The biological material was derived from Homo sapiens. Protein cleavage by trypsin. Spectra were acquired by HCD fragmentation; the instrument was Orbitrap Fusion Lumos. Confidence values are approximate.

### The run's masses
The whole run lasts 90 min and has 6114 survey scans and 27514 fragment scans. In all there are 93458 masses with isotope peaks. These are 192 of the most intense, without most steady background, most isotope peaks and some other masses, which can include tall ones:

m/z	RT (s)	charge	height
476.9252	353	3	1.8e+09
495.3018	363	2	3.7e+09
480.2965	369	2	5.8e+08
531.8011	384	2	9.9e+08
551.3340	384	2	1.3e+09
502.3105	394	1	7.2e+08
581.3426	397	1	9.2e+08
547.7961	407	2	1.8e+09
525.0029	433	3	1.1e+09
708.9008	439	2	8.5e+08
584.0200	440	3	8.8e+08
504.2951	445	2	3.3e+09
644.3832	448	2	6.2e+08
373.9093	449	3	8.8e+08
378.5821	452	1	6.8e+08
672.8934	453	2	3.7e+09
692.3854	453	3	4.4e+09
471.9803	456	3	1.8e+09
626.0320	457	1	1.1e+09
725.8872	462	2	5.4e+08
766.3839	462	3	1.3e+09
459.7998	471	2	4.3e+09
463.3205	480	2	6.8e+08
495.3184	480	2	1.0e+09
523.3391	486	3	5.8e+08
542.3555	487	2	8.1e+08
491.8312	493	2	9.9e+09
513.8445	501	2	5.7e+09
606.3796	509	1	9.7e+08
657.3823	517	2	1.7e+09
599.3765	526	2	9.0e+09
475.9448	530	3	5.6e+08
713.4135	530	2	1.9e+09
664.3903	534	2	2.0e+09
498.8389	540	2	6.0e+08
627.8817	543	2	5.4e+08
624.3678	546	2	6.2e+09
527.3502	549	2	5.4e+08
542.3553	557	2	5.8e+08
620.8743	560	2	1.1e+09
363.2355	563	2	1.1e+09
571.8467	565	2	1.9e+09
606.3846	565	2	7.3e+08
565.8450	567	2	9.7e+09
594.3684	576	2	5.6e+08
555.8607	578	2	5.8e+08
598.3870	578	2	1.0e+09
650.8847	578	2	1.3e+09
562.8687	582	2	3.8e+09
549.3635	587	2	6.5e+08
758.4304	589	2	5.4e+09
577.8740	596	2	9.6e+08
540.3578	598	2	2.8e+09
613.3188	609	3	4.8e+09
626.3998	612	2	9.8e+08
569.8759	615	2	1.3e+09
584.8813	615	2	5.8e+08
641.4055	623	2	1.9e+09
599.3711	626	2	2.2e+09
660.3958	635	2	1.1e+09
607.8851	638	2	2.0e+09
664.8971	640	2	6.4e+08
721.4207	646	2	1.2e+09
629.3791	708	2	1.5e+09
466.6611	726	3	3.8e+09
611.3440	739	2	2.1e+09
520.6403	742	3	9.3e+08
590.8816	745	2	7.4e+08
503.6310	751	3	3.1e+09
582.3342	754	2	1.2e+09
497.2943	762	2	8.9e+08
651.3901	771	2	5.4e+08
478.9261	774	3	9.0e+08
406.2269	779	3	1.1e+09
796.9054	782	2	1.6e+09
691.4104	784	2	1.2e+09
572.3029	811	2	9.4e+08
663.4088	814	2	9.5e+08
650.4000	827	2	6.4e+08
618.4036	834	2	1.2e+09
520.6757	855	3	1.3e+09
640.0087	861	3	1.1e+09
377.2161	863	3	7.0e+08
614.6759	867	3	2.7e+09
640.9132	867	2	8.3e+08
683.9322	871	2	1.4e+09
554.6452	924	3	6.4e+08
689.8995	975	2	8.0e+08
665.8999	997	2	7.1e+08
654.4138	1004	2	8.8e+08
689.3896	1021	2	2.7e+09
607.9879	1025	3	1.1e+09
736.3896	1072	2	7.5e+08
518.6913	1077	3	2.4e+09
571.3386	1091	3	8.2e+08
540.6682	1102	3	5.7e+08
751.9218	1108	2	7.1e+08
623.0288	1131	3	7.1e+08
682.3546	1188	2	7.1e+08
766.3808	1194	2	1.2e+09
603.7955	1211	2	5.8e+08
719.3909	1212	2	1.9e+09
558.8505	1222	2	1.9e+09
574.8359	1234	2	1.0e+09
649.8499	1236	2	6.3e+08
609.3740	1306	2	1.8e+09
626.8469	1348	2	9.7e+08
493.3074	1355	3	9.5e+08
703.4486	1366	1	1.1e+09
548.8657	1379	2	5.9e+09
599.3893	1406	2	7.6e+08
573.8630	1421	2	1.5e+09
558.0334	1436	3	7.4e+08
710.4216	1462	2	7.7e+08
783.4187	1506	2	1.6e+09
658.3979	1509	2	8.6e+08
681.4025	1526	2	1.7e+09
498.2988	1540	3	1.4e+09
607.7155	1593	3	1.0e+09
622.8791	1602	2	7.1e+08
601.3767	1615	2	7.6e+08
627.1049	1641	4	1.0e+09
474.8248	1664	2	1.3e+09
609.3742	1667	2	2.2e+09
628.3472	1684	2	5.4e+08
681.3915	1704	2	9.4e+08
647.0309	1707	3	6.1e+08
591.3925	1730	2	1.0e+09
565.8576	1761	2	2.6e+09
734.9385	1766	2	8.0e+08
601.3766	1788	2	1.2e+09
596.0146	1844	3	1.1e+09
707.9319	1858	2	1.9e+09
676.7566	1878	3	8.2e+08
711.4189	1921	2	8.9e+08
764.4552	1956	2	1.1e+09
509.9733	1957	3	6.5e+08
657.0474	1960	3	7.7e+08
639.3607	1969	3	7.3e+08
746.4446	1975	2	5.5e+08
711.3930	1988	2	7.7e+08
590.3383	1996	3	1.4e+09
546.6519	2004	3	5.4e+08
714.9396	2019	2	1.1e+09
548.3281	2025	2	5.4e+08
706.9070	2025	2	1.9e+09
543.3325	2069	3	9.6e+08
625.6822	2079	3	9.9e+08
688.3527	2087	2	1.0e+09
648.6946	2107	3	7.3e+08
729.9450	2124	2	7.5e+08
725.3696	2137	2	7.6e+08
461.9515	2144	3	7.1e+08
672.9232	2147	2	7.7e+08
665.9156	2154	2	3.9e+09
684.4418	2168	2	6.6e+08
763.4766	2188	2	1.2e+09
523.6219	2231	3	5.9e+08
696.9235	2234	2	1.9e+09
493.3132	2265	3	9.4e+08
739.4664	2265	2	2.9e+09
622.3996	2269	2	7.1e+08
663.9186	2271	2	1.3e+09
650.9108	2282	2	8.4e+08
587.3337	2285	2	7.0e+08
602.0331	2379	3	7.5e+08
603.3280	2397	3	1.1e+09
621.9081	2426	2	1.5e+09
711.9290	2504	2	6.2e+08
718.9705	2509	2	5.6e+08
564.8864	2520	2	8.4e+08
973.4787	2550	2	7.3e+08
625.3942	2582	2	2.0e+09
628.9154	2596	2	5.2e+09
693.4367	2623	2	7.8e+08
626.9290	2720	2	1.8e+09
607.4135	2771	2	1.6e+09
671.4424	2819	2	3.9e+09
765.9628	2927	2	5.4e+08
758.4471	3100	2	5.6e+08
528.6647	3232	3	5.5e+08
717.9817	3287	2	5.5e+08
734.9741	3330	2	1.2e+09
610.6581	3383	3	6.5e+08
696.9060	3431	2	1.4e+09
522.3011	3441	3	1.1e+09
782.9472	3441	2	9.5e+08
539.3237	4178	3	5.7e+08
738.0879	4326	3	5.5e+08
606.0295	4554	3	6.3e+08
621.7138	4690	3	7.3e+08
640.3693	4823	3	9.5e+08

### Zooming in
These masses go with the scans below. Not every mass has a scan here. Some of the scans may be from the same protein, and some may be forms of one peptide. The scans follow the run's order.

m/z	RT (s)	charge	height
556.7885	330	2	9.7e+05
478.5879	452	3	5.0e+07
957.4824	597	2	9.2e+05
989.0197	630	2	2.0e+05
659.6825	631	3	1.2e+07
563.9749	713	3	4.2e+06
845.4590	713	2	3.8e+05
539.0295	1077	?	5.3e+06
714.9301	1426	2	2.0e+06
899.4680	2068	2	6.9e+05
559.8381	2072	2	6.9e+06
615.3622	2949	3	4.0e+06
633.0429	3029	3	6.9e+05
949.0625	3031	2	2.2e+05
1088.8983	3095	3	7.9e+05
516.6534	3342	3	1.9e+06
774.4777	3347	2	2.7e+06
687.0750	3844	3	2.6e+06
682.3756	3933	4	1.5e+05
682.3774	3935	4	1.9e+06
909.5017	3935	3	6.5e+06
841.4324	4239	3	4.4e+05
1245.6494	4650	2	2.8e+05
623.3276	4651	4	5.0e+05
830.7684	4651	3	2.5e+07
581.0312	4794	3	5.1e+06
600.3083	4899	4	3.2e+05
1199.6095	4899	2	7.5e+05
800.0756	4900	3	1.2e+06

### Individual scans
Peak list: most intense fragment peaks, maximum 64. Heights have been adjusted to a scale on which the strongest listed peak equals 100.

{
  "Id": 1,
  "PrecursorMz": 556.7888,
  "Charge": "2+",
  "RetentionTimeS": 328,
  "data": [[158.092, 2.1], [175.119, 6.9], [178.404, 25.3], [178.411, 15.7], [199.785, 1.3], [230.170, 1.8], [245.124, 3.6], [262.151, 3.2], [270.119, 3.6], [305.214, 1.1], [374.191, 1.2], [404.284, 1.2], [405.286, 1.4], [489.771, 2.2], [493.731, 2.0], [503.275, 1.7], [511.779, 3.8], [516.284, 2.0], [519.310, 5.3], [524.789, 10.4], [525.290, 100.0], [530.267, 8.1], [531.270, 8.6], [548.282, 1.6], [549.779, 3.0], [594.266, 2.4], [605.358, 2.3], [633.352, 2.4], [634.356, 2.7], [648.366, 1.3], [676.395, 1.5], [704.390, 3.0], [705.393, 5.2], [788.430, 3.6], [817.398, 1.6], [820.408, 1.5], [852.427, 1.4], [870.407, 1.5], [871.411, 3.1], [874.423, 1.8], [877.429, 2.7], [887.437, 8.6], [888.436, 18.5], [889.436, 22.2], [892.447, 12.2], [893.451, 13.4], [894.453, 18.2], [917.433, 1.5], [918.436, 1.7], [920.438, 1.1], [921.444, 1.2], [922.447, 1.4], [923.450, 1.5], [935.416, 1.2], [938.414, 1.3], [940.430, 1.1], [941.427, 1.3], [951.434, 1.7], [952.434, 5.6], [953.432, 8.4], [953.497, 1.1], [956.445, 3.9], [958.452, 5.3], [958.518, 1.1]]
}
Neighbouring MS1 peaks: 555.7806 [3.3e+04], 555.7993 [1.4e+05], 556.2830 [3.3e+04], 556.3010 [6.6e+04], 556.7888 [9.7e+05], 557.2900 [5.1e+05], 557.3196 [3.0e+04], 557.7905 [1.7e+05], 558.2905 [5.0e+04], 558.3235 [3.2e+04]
Fragment ions:
y1 +R: 175.119
y2 +S: 262.151
y5 +NAM(+15.99): 594.266
b1 +(+304.21)-V: 404.284
b2 +D: 519.310
b3 +N: 633.352
b4 +A: 704.390
y1-NH3: 158.092
y2-NH3: 245.124
y5-CH4SO: 530.267
b6-H2O: 920.438
a3: 605.358
a4: 676.395
parent-CH4SO++: 524.789
cleaved tag: 305.214
b6-H2O isotope: 921.444
b6-H2O 2nd isotope: 922.447
b6-H2O 3rd isotope: 923.450
ID: (+304.21)-VDNAM(+15.99)SR 0.90
Source protein: Retinoblastoma-associated protein (RB1, P06400)

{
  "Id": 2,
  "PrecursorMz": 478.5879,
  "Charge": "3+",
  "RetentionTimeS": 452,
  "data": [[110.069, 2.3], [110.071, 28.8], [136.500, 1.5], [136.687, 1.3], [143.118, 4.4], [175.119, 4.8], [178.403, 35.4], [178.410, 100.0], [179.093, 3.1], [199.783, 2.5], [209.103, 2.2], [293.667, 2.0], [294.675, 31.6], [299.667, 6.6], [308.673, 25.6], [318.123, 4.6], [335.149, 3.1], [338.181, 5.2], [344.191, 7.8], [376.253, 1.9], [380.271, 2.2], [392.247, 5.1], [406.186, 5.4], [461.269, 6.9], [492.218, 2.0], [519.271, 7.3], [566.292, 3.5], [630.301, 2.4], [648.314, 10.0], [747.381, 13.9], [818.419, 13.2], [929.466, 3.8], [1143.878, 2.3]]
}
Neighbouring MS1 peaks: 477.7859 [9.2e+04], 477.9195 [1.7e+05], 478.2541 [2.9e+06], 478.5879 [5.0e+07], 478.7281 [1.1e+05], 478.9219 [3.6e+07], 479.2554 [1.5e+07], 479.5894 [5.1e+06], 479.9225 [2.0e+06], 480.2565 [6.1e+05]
Fragment ions:
y1 +R: 175.119
y2 +C(+57.02): 335.149
y3 +A: 406.186
y4 +L: 519.271
y5 +E: 648.314
y6 +V: 747.381
y7 +A: 818.419
b1 +(+304.21)-S: 392.247
b3++ +SH: 308.673
b4++ +A: 344.191
y2-NH3: 318.123
y5-H2O: 630.301
b2-H2O: 461.269
b3-H2O++: 299.667
internal HA: 209.103
imm(H): 110.071
ID: (+304.21)-SSHAVELAC(+57.02)R 0.99
Source protein: Ataxin-10 (ATXN10, Q9UBB4)

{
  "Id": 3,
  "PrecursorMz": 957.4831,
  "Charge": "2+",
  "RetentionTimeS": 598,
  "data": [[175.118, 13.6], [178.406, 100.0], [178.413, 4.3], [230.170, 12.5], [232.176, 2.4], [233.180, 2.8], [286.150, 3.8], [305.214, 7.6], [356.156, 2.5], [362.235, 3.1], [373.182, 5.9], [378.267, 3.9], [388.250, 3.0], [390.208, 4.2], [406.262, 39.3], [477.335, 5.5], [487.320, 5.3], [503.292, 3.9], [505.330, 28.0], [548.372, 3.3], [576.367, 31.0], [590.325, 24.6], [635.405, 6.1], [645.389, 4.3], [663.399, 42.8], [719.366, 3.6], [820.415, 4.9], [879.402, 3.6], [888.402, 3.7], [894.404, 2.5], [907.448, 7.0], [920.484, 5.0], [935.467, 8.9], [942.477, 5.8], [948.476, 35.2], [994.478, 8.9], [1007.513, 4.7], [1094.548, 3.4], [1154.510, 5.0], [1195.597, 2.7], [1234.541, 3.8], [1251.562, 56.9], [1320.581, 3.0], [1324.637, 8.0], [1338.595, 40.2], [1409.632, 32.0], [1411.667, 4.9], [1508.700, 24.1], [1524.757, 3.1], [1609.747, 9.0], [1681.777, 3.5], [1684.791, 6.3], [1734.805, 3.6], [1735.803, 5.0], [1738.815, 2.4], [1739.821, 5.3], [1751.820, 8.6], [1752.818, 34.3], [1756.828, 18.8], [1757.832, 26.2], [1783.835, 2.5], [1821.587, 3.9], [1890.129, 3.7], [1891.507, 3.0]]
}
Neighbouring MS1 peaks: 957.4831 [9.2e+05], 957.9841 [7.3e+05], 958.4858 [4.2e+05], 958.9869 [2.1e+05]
Fragment ions:
y1 +R: 175.118
y3 +SQ: 390.208
y4 +L: 503.292
y5 +S: 590.325
y6 +E: 719.366
y7 +T: 820.415
y8 +S: 907.448
y9 +S: 994.478
y10 +C(+57.02): 1154.510
y11 +P: 1251.562
y12 +S: 1338.595
y13 +A: 1409.632
y14 +V: 1508.700
b1 +(+304.21)-T: 406.262
b2 +V: 505.330
b3 +A: 576.367
b4 +S: 663.399
b6 +PC(+57.02): 920.484
b7 +S: 1007.513
b8 +S: 1094.548
b9 +T: 1195.597
b10 +E: 1324.637
b11 +S: 1411.667
b12 +L: 1524.757
y2-NH3: 286.150
y3-NH3: 373.182
y11-NH3: 1234.541
y12-H2O: 1320.581
b2-H2O: 487.320
b4-H2O: 645.389
a1: 378.267
a2: 477.335
a3: 548.372
a4: 635.405
parent-H2O++: 948.476
cleaved tag: 305.214
ID: (+304.21)-TVASPC(+57.02)SSTESLSQR 0.99
Source protein: Zinc finger and BTB domain-containing protein 18 (ZBTB18, Q99592)

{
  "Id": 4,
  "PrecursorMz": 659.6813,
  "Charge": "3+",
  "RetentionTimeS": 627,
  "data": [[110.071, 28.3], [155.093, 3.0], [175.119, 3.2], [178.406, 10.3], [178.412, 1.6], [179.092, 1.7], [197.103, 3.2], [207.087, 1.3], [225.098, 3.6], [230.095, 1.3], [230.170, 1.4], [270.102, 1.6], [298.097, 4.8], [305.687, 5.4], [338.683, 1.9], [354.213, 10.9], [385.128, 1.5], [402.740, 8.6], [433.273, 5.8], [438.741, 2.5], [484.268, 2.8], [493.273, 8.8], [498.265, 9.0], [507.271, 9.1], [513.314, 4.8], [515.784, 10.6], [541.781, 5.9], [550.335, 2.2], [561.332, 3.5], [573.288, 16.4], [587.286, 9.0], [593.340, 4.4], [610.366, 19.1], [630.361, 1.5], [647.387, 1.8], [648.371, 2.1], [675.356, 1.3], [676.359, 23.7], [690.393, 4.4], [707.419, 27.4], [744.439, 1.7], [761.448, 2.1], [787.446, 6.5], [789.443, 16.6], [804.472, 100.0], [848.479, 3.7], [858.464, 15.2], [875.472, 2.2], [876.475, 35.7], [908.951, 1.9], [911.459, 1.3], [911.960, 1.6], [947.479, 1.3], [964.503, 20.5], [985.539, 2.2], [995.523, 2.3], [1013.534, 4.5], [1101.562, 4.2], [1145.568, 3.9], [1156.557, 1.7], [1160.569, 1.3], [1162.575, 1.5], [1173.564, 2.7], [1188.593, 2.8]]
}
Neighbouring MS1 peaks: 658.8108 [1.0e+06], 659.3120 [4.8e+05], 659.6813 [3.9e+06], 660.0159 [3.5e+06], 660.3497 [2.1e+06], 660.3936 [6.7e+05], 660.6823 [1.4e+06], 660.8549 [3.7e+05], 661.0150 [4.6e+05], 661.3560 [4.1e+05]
Fragment ions:
y1 +R: 175.119
y4 +PQL: 513.314
y5 +P: 610.366
y5++: 305.687
y6 +P: 707.419
y6++: 354.213
y7 +P: 804.472
y7++: 402.740
y8 +C(+57.02): 964.503
y9 +H: 1101.562
y10 +S: 1188.593
b1 +(+304.21)-Q: 433.273
b2 +Q: 561.332
b3 +D: 676.359
b4 +L: 789.443
b5 +S: 876.475
b6 +H: 1013.534
b6++: 507.271
b7 +C(+57.02): 1173.564
b7++: 587.286
y5-NH3: 593.340
y6-NH3: 690.393
y7-NH3: 787.446
y8-NH3: 947.479
b5-H2O: 858.464
b6-H2O: 995.523
b6-H2O++: 498.265
a4: 761.448
a5: 848.479
a6: 985.539
a7: 1145.568
internal SH-CO: 197.103
internal SH-H2O: 207.087
internal SH: 225.098
internal HC(+57.02)-CO: 270.102
internal HC(+57.02): 298.097
internal SHC(+57.02): 385.128
internal PPPPQL: 630.361
imm(H): 110.071
ID: (+304.21)-QQDLSHC(+57.02)PPPPQLR 0.99
Source protein: Transcription factor SPT20 homolog (SUPT20H, Q8NEM7)

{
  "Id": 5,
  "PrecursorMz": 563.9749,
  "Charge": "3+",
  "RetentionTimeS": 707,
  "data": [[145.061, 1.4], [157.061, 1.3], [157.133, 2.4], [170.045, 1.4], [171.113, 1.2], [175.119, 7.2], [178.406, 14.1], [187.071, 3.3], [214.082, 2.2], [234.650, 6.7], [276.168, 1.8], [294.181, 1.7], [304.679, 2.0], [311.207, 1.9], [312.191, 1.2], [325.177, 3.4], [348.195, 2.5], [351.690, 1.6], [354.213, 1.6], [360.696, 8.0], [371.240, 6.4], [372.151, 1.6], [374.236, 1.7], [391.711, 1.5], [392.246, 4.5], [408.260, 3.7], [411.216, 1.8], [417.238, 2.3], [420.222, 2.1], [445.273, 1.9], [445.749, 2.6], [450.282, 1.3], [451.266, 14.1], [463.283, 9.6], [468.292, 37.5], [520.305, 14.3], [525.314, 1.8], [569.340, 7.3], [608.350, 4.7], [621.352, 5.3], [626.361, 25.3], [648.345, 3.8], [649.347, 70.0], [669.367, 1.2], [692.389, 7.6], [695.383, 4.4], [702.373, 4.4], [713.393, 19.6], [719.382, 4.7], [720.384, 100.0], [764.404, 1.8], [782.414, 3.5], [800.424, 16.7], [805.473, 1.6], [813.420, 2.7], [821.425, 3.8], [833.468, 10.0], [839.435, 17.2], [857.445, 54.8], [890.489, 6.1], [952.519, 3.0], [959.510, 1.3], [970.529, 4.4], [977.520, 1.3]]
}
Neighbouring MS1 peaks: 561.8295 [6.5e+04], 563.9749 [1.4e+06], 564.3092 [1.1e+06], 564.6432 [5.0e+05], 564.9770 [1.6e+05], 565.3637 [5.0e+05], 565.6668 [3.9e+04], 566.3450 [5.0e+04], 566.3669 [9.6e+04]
Fragment ions:
y1 +R: 175.119
y3 +PV: 371.240
y4 +P: 468.292
y4++: 234.650
y5 +T: 569.340
y6 +G: 626.361
y7 +S: 713.393
y8 +S: 800.424
y9 +G: 857.445
y10 +L: 970.529
b1 +(+304.21)-S: 392.246
b2 +A: 463.283
b3 +G: 520.305
b4 +E: 649.347
b5 +A: 720.384
b6 +L: 833.468
b7 +G: 890.489
b8 +S: 977.520
y3-NH3: 354.213
y4-H2O: 450.282
y4-NH3: 451.266
y5-H2O++: 276.168
y6-H2O: 608.350
y6-H2O++: 304.679
y7-H2O: 695.383
y7-H2O++: 348.195
y8-H2O: 782.414
y8-H2O++: 391.711
y9-H2O: 839.435
y9-H2O++: 420.222
y10-H2O: 952.519
b2-H2O: 445.273
b5-H2O: 702.373
b8-H2O: 959.510
a4: 621.352
a5: 692.389
a6: 805.473
internal GS: 145.061
internal LG: 171.113
internal GE: 187.071
internal PPV: 294.181
ID: (+304.21)-SAGEALGSSGTPPVR 0.99
Source protein: Myocardin-related transcription factor A (MRTFA, Q969V6)

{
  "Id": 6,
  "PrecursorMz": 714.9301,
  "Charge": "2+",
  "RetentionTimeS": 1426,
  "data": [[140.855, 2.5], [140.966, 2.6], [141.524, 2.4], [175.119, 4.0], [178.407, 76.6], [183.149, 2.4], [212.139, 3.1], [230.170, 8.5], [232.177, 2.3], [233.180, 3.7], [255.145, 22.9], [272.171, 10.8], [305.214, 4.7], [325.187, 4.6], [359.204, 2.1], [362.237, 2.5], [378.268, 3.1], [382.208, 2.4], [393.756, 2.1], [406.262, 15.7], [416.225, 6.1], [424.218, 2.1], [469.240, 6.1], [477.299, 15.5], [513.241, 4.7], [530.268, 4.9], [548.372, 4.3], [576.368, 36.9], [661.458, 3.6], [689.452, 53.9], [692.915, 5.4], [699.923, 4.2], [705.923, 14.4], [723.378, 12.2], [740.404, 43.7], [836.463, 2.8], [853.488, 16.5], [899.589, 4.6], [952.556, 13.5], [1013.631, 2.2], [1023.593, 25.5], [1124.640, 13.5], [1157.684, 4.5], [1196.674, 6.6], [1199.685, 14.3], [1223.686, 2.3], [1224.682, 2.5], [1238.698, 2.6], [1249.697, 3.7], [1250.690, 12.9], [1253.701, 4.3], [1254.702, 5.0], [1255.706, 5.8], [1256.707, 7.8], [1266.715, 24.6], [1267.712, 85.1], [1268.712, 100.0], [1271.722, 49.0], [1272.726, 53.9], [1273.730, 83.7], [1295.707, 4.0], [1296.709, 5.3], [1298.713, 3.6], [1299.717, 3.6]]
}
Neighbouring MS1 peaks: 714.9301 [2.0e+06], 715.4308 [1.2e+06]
Fragment ions:
y1 +R: 175.119
y2 +P: 272.171
y3 +S: 359.204
y4 +G: 416.225
y5 +N: 530.268
y7 +PI: 740.404
y8 +I: 853.488
y9 +V: 952.556
y10 +A: 1023.593
b1 +(+304.21)-T: 406.262
b2 +A: 477.299
b3 +V: 576.368
b4 +I: 689.452
b6 +PI: 899.589
b7 +N: 1013.631
b9 +GS: 1157.684
y2-NH3: 255.145
y5-NH3: 513.241
y7-NH3: 723.378
y8-NH3: 836.463
a1: 378.268
a3: 548.372
a4: 661.458
parent-H2O++: 705.923
internal PIN: 325.187
internal PING: 382.208
internal PINGS: 469.240
cleaved tag: 305.214
ID: (+304.21)-TAVIPINGSPR 0.99
Source protein: Retinoblastoma-associated protein (RB1, P06400)

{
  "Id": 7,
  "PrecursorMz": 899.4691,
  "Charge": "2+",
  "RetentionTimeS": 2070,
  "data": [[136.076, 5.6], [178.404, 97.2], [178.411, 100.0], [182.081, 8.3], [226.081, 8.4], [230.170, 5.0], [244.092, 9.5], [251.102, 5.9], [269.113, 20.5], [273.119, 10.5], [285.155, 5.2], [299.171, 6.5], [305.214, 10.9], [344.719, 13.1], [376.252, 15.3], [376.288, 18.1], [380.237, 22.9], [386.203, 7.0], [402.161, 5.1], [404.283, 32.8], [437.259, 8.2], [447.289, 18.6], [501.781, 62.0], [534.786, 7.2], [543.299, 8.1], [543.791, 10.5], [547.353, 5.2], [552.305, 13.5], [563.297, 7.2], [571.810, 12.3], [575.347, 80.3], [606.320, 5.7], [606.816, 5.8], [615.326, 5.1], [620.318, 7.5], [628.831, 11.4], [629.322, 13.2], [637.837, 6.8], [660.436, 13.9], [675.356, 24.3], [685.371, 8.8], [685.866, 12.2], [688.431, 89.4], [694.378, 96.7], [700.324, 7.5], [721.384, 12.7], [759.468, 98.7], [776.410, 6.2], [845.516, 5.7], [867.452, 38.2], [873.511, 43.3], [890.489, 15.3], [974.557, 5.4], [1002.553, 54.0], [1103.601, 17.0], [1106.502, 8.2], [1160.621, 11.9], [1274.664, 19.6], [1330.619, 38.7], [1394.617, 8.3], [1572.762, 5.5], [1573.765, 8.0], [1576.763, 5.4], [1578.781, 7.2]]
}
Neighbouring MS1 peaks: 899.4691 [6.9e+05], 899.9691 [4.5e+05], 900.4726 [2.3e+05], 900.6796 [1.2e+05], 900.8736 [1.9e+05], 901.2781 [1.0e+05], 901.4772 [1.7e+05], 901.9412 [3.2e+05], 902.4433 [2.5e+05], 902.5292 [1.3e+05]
Fragment ions:
y1 +Y: 182.081
y2 +S: 269.113
b1 +(+304.21)-A: 376.252
b2 +A: 447.289
b3 +Q: 575.347
b4 +I: 688.431
b5 +A: 759.468
b6 +N: 873.511
b7 +E: 1002.553
b8 +T: 1103.601
b9 +G: 1160.621
b10 +N: 1274.664
y2-H2O: 251.102
a3: 547.353
a4: 660.436
a6: 845.516
a7: 974.557
internal TGN: 273.119
internal GNL: 285.155
internal IAN: 299.171
internal TGNL: 386.203
internal NETG: 402.161
imm(Y): 136.076
cleaved tag: 305.214
ID: (+304.21)-AAQIANETGNLAASY 0.99
Source protein: Intraflagellar transport protein 140 homolog (IFT140, Q96RY7)

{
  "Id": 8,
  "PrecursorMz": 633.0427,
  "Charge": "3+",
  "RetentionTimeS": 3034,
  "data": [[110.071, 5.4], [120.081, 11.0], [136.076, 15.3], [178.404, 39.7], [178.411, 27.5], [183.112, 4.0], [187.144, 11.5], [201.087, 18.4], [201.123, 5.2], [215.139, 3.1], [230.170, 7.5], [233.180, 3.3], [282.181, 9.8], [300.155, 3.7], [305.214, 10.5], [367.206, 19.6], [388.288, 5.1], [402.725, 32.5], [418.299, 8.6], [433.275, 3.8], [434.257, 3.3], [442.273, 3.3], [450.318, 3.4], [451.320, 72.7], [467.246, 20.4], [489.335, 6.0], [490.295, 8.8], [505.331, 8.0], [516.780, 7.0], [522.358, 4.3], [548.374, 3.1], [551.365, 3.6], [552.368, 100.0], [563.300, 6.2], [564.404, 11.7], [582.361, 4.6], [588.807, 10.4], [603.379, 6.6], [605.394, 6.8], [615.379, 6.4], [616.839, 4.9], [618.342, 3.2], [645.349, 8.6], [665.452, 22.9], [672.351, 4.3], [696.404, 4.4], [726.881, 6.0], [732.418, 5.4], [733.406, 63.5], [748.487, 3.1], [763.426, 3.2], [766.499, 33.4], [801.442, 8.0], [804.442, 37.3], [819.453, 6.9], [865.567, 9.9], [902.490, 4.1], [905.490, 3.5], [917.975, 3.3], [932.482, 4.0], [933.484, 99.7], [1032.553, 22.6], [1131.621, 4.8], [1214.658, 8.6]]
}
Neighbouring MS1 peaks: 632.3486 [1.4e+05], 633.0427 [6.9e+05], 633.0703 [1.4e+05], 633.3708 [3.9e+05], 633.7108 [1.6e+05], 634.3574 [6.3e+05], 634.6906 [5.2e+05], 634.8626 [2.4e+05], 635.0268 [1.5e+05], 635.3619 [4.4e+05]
Fragment ions:
y1 +K(+304.21): 451.320
y2 +T: 552.368
y3 +I: 665.452
y4 +T: 766.499
y5 +V: 865.567
b1 +(+304.21)-E: 434.257
b2 +E: 563.300
b4 +AV: 733.406
b5 +A: 804.442
b6 +E: 933.484
b7 +V: 1032.553
b8 +V: 1131.621
y4-H2O: 748.487
b9-H2O: 1214.658
a6: 905.490
internal VT-H2O: 183.112
internal TI-CO: 187.144
internal EA: 201.087
internal VT: 201.123
internal TI: 215.139
internal EAV: 300.155
cleaved tag: 305.214
ID: (+304.21)-EEAVAEVVTITK(+304.21) 0.99
Source protein: Neurofilament medium polypeptide (NEFM, P07197)

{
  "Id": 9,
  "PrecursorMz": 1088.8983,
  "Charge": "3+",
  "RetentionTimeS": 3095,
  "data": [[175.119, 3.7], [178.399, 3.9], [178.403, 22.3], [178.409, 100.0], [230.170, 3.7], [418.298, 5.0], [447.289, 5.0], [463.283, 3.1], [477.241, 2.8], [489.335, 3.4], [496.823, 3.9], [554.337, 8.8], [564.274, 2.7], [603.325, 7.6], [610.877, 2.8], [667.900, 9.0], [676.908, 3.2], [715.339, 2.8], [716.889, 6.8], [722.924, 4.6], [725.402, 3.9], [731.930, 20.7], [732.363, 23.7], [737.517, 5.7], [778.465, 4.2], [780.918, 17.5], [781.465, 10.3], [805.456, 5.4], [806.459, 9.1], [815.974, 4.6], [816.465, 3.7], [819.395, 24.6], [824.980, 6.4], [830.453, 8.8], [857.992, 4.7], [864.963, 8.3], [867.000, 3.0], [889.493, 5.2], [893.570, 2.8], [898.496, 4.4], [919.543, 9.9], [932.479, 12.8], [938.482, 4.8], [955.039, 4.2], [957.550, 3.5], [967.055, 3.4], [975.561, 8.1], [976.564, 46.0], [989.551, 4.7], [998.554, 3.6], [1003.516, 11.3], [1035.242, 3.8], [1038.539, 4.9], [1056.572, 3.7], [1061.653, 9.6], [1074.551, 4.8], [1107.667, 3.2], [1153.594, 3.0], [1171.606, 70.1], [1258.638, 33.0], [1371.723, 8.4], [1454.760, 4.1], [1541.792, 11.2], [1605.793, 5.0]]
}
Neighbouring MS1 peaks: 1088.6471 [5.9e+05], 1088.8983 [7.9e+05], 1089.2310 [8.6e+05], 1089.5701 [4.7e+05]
Fragment ions:
y1 +R: 175.119
y4 +SSQ: 477.241
y5 +S: 564.274
y7 +PA: 732.363
y8 +S: 819.395
y9 +L: 932.479
y10 +A: 1003.516
y11 +A: 1074.551
y12 +P: 1171.606
y13 +S: 1258.638
y14 +L: 1371.723
y16 +SM(+15.99): 1605.793
b1 +(+304.21)-K(+304.21): 737.517
b5++: 603.325
b7++ +LN: 716.889
b8++ +Q: 780.918
b9++ +V: 830.453
y7-NH3: 715.339
y12-H2O: 1153.594
y15-CH4SO: 1454.760
y16-CH4SO: 1541.792
b3-H3PO4: 893.570
b3-H3PO4++: 447.289
b4-H3PO4++: 496.823
b5-H3PO4: 1107.667
b5-H3PO4++: 554.337
b6-H3PO4++: 610.877
b7-H3PO4++: 667.900
b8-H3PO4++: 731.930
b9-H3PO4++: 781.465
b10-H3PO4++: 824.980
b10-H2O++: 864.963
b11-H3PO4++: 898.496
b11-H2O++: 938.482
b12-H3PO4++: 955.039
b13-H3PO4++: 998.554
b13-H2O++: 1038.539
ID: (+304.21)-K(+304.21)SS(+79.97)VDLNQVSM(+15.99)LSPAALSPASSSQR 0.55; or (+304.21)-K(+304.21)S(+79.97)SVDLNQVSM(+15.99)LSPAALSPASSSQR 0.45
Source protein: Transcription factor SPT20 homolog (SUPT20H, Q8NEM7)

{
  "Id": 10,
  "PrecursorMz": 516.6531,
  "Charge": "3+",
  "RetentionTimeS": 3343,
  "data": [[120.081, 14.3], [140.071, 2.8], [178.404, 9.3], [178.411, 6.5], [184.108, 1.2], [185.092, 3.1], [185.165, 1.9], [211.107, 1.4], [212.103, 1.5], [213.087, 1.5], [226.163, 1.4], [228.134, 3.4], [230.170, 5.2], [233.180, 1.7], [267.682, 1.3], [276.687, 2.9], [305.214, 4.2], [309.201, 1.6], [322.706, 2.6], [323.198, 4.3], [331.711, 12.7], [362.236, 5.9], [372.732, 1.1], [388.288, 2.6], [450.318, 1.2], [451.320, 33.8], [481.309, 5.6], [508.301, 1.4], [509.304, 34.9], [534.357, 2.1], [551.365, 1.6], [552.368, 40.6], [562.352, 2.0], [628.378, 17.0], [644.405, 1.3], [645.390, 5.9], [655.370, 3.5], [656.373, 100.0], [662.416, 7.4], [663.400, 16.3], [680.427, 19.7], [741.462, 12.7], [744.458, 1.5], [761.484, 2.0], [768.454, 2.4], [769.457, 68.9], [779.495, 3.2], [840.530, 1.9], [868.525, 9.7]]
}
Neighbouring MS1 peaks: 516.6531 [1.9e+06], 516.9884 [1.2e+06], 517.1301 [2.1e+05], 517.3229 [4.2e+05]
Fragment ions:
y1 +K(+304.21): 451.320
y1++: 226.163
y2 +T: 552.368
y2++: 276.687
y3 +Q: 680.427
y4 +V: 779.495
b1 +(+304.21)-G: 362.236
b2 +F: 509.304
b3 +F: 656.373
b4 +L: 769.457
b5 +V: 868.525
y2-H2O: 534.357
y2-H2O++: 267.682
y3-H2O: 662.416
y3-NH3: 663.400
y3-H2O++: 331.711
y4-H2O: 761.484
a2: 481.309
a3: 628.378
a4: 741.462
a5: 840.530
internal VQ: 228.134
imm(F): 120.081
cleaved tag: 305.214
ID: (+304.21)-GFFLVQTK(+304.21) 0.99
Source protein: Protein XRP2 (RP2, O75695)

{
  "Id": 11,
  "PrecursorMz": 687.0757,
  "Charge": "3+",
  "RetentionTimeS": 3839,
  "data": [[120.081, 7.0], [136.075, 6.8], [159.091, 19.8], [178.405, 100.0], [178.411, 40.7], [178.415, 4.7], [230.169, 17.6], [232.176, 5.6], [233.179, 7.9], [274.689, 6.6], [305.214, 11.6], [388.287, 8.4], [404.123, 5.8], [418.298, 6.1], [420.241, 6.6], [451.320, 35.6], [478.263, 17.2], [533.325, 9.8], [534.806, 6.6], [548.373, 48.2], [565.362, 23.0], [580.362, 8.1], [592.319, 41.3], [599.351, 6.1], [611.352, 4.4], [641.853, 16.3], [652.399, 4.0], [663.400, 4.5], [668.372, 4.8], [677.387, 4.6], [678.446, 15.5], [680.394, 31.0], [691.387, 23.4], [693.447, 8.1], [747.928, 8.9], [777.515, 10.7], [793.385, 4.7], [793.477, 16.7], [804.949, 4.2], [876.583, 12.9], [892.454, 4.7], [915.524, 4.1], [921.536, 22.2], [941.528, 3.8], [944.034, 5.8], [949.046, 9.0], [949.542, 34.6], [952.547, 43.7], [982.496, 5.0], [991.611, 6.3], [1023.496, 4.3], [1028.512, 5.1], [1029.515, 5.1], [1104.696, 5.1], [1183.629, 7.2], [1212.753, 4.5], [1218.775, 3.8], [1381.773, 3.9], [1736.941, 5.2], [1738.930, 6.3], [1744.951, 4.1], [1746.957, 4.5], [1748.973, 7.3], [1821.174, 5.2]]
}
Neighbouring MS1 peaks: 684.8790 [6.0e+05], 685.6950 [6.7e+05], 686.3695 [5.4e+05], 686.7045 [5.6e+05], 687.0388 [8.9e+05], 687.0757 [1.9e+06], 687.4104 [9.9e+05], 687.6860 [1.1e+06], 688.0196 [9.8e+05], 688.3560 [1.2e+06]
Fragment ions: no ion series assigned
ID: not identified

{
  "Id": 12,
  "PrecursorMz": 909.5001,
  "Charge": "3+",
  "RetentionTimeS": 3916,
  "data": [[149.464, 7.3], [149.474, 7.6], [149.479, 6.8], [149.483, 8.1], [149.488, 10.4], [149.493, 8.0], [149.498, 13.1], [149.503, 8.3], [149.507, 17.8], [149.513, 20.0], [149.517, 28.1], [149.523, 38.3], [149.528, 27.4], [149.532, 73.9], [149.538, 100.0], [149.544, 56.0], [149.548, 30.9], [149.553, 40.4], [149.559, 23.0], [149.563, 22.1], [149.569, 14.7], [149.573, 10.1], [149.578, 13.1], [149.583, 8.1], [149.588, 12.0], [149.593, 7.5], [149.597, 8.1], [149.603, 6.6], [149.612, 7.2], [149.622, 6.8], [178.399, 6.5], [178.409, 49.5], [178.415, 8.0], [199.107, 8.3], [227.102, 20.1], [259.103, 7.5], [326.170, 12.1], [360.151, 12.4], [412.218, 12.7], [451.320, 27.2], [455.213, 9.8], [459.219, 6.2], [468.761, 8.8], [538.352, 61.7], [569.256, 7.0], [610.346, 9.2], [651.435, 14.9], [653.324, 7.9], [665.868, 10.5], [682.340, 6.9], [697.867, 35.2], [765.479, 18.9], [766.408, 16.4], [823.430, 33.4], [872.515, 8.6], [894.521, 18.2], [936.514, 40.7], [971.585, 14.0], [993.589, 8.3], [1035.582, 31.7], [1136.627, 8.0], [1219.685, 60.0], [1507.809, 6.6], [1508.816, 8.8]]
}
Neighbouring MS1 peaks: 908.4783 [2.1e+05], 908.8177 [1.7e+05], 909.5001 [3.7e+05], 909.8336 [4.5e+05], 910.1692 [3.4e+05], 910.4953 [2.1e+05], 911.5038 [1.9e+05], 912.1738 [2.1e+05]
Fragment ions:
y1 +K(+304.21): 451.320
y2 +S: 538.352
y3 +L: 651.435
y4 +N: 765.479
y5 +E: 894.521
y6 +V: 993.589
y8 +PE: 1219.685
y8++: 610.346
b3 +(+304.21)-M(+15.99)NS: 653.324
b4 +L: 766.408
b5 +G: 823.430
b6 +L: 936.514
b7 +V: 1035.582
b8 +T: 1136.627
b12: 1507.809
b6-CH4SO: 872.515
b7-CH4SO: 971.585
internal SNG: 259.103
internal PEV: 326.170
internal TSNG: 360.151
internal PEVE: 455.213
internal PEVEN: 569.256
internal PEVENL: 682.340
b12 isotope: 1508.816
ID: (+304.21)-M(+15.99)NSLGLVTSNGLPEVENLSK(+304.21) 0.99
Source protein: Retinoblastoma-associated protein (RB1, P06400)

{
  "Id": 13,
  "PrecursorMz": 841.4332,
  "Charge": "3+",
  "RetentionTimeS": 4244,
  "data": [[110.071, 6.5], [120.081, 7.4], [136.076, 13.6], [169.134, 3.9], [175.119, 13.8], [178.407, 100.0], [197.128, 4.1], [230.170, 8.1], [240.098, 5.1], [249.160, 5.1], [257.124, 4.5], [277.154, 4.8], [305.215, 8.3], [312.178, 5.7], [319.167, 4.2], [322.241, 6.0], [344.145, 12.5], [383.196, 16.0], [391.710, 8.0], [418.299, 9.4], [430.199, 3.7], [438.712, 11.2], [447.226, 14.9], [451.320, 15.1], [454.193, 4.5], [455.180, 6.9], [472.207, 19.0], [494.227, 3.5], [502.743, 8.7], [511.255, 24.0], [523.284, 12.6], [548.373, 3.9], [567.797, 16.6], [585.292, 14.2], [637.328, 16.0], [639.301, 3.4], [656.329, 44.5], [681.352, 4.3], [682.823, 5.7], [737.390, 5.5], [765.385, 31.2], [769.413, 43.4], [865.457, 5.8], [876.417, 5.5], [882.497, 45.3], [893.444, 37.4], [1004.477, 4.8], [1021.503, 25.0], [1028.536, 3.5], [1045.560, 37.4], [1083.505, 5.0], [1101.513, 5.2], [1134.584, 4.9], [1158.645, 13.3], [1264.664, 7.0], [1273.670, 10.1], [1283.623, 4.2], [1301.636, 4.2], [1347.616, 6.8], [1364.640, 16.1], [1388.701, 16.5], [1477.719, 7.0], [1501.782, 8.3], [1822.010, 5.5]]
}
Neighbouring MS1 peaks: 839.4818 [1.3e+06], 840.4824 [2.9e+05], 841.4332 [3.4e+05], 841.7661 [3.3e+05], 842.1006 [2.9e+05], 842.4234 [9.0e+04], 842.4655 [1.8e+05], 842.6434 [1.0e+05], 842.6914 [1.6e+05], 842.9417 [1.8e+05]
Fragment ions:
y1 +R: 175.119
y2 +H: 312.178
y3 +C(+57.02): 472.207
y4 +I: 585.292
y5 +A: 656.329
y6 +I: 769.413
y7 +L: 882.497
y8 +Y: 1045.560
y9 +L: 1158.645
y10 +D: 1273.670
y11 +D: 1388.701
y12 +L: 1501.782
b1 +(+304.21)-W(+31.99): 523.284
b2 +N: 637.328
b3 +Q: 765.385
b4 +Q: 893.444
b5 +Q: 1021.503
b6 +L: 1134.584
b8 +DD: 1364.640
b9 +L: 1477.719
y3-NH3: 455.180
y5-NH3: 639.301
y8-NH3: 1028.536
b4-NH3: 876.417
b5-NH3: 1004.477
b8-NH3: 1347.616
a3: 737.390
internal LY-CO: 249.160
internal QQ: 257.124
internal LY: 277.154
internal LDD: 344.145
imm(H): 110.071
imm(Y): 136.076
cleaved tag: 305.215
ID: (+304.21)-W(+31.99)NQQQLDDLYLIAIC(+57.02)HR 0.90
Source protein: m7GpppX diphosphatase (DCPS, Q96C86)

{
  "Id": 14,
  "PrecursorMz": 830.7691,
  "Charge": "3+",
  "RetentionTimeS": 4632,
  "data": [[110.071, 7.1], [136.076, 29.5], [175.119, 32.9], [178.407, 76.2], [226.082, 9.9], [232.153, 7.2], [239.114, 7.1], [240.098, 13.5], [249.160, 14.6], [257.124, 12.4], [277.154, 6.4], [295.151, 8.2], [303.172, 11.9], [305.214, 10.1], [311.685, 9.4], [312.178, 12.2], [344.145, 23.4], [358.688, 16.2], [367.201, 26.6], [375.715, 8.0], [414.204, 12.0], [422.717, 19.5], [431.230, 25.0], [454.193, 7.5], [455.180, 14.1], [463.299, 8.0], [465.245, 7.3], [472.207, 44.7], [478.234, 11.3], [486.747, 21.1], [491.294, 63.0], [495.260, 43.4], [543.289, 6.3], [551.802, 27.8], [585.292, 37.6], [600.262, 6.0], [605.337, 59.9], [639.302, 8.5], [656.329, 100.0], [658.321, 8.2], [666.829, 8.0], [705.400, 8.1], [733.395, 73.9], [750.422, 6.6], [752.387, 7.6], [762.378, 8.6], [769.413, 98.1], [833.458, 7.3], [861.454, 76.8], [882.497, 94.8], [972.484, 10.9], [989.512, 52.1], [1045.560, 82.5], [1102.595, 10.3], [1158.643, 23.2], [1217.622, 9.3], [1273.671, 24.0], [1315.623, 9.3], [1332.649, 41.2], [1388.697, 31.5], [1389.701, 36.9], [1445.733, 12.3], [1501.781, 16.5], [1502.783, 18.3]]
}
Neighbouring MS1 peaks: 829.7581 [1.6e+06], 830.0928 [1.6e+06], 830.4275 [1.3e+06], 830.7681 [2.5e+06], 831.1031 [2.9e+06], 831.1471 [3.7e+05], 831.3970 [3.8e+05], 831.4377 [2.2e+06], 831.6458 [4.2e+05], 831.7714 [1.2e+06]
Relative to scan 13, the neutral mass is about 31.99 Da lighter. Recurring here: scan 13's y5, y6, y7, y8, y9, y10, y11 and y12. Shifted by that mass: that scan's b1 to 491.294, b2 to 605.337, b3 to 733.395, b4 to 861.454, b5 to 989.512.
Fragment ions:
y1 +R: 175.119
y2 +H: 312.178
y3 +C(+57.02): 472.207
y4 +I: 585.292
y5 +A: 656.329
y6 +I: 769.413
y7 +L: 882.497
y8 +Y: 1045.560
y9 +L: 1158.643
y10 +D: 1273.671
y11 +D: 1388.697
y12 +L: 1501.781
b1 +(+304.21)-W: 491.294
b2 +N: 605.337
b3 +Q: 733.395
b4 +Q: 861.454
b5 +Q: 989.512
b6 +L: 1102.595
b7 +D: 1217.622
b8 +D: 1332.649
b9 +L: 1445.733
y2-NH3: 295.151
y3-NH3: 455.180
y5-NH3: 639.302
y6-NH3: 752.387
b5-NH3: 972.484
b8-NH3: 1315.623
a1: 463.299
a3: 705.400
a4: 833.458
internal LY-CO: 249.160
internal QQ: 257.124
internal LY: 277.154
internal LDD: 344.145
imm(H): 110.071
imm(Y): 136.076
cleaved tag: 305.214
y11 isotope: 1389.701
y12 isotope: 1502.783
ID: (+304.21)-WNQQQLDDLYLIAIC(+57.02)HR 0.99
Source protein: m7GpppX diphosphatase (DCPS, Q96C86)

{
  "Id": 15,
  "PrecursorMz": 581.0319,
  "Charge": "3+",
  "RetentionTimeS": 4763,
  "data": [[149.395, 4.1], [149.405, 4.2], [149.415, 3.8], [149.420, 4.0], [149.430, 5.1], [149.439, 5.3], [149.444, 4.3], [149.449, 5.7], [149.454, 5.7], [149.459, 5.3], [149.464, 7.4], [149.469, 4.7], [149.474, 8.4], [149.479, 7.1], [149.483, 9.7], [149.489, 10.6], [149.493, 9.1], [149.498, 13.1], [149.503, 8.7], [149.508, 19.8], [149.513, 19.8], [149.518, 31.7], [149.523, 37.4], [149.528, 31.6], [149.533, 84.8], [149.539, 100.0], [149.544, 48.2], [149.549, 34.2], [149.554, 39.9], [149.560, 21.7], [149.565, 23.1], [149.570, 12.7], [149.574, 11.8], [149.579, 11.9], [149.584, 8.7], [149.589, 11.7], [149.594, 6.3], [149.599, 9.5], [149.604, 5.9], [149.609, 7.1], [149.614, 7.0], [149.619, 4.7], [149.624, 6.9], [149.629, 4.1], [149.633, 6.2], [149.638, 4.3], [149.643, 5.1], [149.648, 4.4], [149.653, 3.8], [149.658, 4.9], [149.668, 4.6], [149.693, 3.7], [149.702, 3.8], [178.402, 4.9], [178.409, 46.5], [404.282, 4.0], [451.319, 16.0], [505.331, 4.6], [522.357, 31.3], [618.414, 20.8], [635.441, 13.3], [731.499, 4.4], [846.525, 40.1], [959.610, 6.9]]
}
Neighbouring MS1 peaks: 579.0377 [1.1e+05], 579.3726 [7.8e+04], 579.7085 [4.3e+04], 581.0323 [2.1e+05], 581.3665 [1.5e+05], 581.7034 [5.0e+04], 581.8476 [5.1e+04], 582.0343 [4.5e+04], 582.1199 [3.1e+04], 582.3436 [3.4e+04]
Fragment ions:
y1 +K(+304.21): 451.319
y2 +A: 522.357
y3 +I: 635.441
b1 +(+304.21)-V: 404.282
b2 +T: 505.331
b3 +L: 618.414
b4 +L: 731.499
b5 +D: 846.525
b6 +L: 959.610
ID: (+304.21)-VTLLDLM(+15.99)IAK(+304.21) 0.90
Source protein: Ataxin-10 (ATXN10, Q9UBB4)

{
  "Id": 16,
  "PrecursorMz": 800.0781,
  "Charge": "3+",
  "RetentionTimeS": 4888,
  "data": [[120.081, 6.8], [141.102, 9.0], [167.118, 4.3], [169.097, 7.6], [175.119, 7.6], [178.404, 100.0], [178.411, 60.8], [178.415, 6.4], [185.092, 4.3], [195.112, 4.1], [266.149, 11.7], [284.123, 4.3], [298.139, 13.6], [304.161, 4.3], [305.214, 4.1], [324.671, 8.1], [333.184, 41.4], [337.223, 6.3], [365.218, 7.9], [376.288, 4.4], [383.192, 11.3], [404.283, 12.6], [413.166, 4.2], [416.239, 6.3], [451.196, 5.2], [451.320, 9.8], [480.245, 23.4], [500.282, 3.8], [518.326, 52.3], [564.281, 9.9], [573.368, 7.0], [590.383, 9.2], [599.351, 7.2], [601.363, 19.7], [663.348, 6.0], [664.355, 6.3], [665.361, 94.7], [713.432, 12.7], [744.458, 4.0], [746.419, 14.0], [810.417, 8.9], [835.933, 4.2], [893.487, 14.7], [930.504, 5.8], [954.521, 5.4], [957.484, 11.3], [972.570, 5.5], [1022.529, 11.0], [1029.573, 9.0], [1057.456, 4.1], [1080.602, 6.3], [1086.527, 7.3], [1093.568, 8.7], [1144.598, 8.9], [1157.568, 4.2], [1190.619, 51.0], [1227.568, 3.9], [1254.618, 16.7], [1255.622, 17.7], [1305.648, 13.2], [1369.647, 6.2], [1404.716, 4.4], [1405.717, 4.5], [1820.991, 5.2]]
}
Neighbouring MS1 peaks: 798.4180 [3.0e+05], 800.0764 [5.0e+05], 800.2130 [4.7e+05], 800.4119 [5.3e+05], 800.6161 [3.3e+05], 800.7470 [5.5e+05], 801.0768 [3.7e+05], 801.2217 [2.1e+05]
Fragment ions:
y1 +R: 175.119
y2 +E: 304.161
y3 +M(+15.99): 451.196
y4 +L: 564.281
y5 +V: 663.348
y6 +F: 810.417
y7 +F: 957.484
y8 +E: 1086.527
y9 +A: 1157.568
y10 +P: 1254.618
y11 +D: 1369.647
b1 +(+304.21)-V: 404.283
b2 +N: 518.326
b3 +M(+15.99): 665.361
b6 +PPA: 930.504
b7 +V: 1029.573
b8 +D: 1144.598
y4-CH4SO: 500.282
y5-CH4SO: 599.351
y6-CH4SO: 746.419
y7-CH4SO: 893.487
y8-CH4SO: 1022.529
y9-CH4SO: 1093.568
y10-CH4SO: 1190.619
y11-CH4SO: 1305.648
y12-CH4SO: 1404.716
b3-CH4SO: 601.363
b8-CH4SO: 1080.602
a1: 376.288
internal PPA: 266.149
internal DPA: 284.123
internal PAE: 298.139
internal PPAV: 365.218
internal PAVD: 383.192
internal DPAE: 413.166
internal PPAVD: 480.245
imm(F): 120.081
cleaved tag: 305.214
y10 isotope: 1255.622
y12-CH4SO isotope: 1405.717
ID: (+304.21)-VNM(+15.99)PPAVDPAEFFVLM(+15.99)ER 0.99
Source protein: Small ribosomal subunit protein mS26 (MRPS26, Q9BYN8)

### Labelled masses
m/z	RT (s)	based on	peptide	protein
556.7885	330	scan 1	(+304.21)-VDNAM(+15.99)SR	RB1
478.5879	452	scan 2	(+304.21)-SSHAVELAC(+57.02)R	ATXN10
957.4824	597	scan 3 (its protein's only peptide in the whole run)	(+304.21)-TVASPC(+57.02)SSTESLSQR	ZBTB18 (rests on one peptide)
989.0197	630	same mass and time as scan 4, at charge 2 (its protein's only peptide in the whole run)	(+304.21)-QQDLSHC(+57.02)PPPPQLR	SUPT20H (rests on one peptide)
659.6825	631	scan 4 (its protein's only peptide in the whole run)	(+304.21)-QQDLSHC(+57.02)PPPPQLR	SUPT20H (rests on one peptide)
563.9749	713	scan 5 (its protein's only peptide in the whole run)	(+304.21)-SAGEALGSSGTPPVR	MRTFA (rests on one peptide)
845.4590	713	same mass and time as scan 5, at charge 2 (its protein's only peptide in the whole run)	(+304.21)-SAGEALGSSGTPPVR	MRTFA (rests on one peptide)
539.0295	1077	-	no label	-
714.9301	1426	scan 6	(+304.21)-TAVIPINGSPR	RB1
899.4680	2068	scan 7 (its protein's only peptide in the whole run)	(+304.21)-AAQIANETGNLAASY	IFT140 (rests on one peptide)
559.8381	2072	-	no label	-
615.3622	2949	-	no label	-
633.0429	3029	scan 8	(+304.21)-EEAVAEVVTITK(+304.21)	NEFM
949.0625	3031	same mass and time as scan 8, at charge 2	(+304.21)-EEAVAEVVTITK(+304.21)	NEFM
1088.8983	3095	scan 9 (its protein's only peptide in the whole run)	(+304.21)-K(+304.21)SS(+79.97)VDLNQVSM(+15.99)LSPAALSPASSSQR (site uncertain)	SUPT20H (rests on one peptide)
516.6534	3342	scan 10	(+304.21)-GFFLVQTK(+304.21)	RP2
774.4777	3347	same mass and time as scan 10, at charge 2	(+304.21)-GFFLVQTK(+304.21)	RP2
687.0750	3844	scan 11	no label	-
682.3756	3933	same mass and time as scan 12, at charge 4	(+304.21)-M(+15.99)NSLGLVTSNGLPEVENLSK(+304.21)	RB1
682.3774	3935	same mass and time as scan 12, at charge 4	(+304.21)-M(+15.99)NSLGLVTSNGLPEVENLSK(+304.21)	RB1
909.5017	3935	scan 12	(+304.21)-M(+15.99)NSLGLVTSNGLPEVENLSK(+304.21)	RB1
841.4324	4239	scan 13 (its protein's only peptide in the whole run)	(+304.21)-W(+31.99)NQQQLDDLYLIAIC(+57.02)HR	DCPS (rests on one peptide)
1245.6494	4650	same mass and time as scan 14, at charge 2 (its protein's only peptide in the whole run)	(+304.21)-WNQQQLDDLYLIAIC(+57.02)HR	DCPS (rests on one peptide)
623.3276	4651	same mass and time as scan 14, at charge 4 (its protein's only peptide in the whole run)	(+304.21)-WNQQQLDDLYLIAIC(+57.02)HR	DCPS (rests on one peptide)
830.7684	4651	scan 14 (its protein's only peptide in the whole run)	(+304.21)-WNQQQLDDLYLIAIC(+57.02)HR	DCPS (rests on one peptide)
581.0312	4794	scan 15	(+304.21)-VTLLDLM(+15.99)IAK(+304.21)	ATXN10
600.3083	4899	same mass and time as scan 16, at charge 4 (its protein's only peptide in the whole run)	(+304.21)-VNM(+15.99)PPAVDPAEFFVLM(+15.99)ER	MRPS26 (rests on one peptide)
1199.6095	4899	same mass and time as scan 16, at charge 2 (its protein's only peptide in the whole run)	(+304.21)-VNM(+15.99)PPAVDPAEFFVLM(+15.99)ER	MRPS26 (rests on one peptide)
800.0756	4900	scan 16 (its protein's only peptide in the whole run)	(+304.21)-VNM(+15.99)PPAVDPAEFFVLM(+15.99)ER	MRPS26 (rests on one peptide)

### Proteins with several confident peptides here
- Scans 1, 6 and 12: 3 peptides of Retinoblastoma-associated protein (RB1, P06400). These scans cover residues 144-150, 241-251 and 300-319 of its 928 residues.
- Scans 2 and 15: 2 peptides of Ataxin-10 (ATXN10, Q9UBB4). These scans cover residues 57-66 and 244-253 of its 475 residues.
- Scans 4 and 9: 2 peptides of Transcription factor SPT20 homolog (SUPT20H, Q8NEM7). These scans cover residues 249-262 and 507-531 of its 779 residues.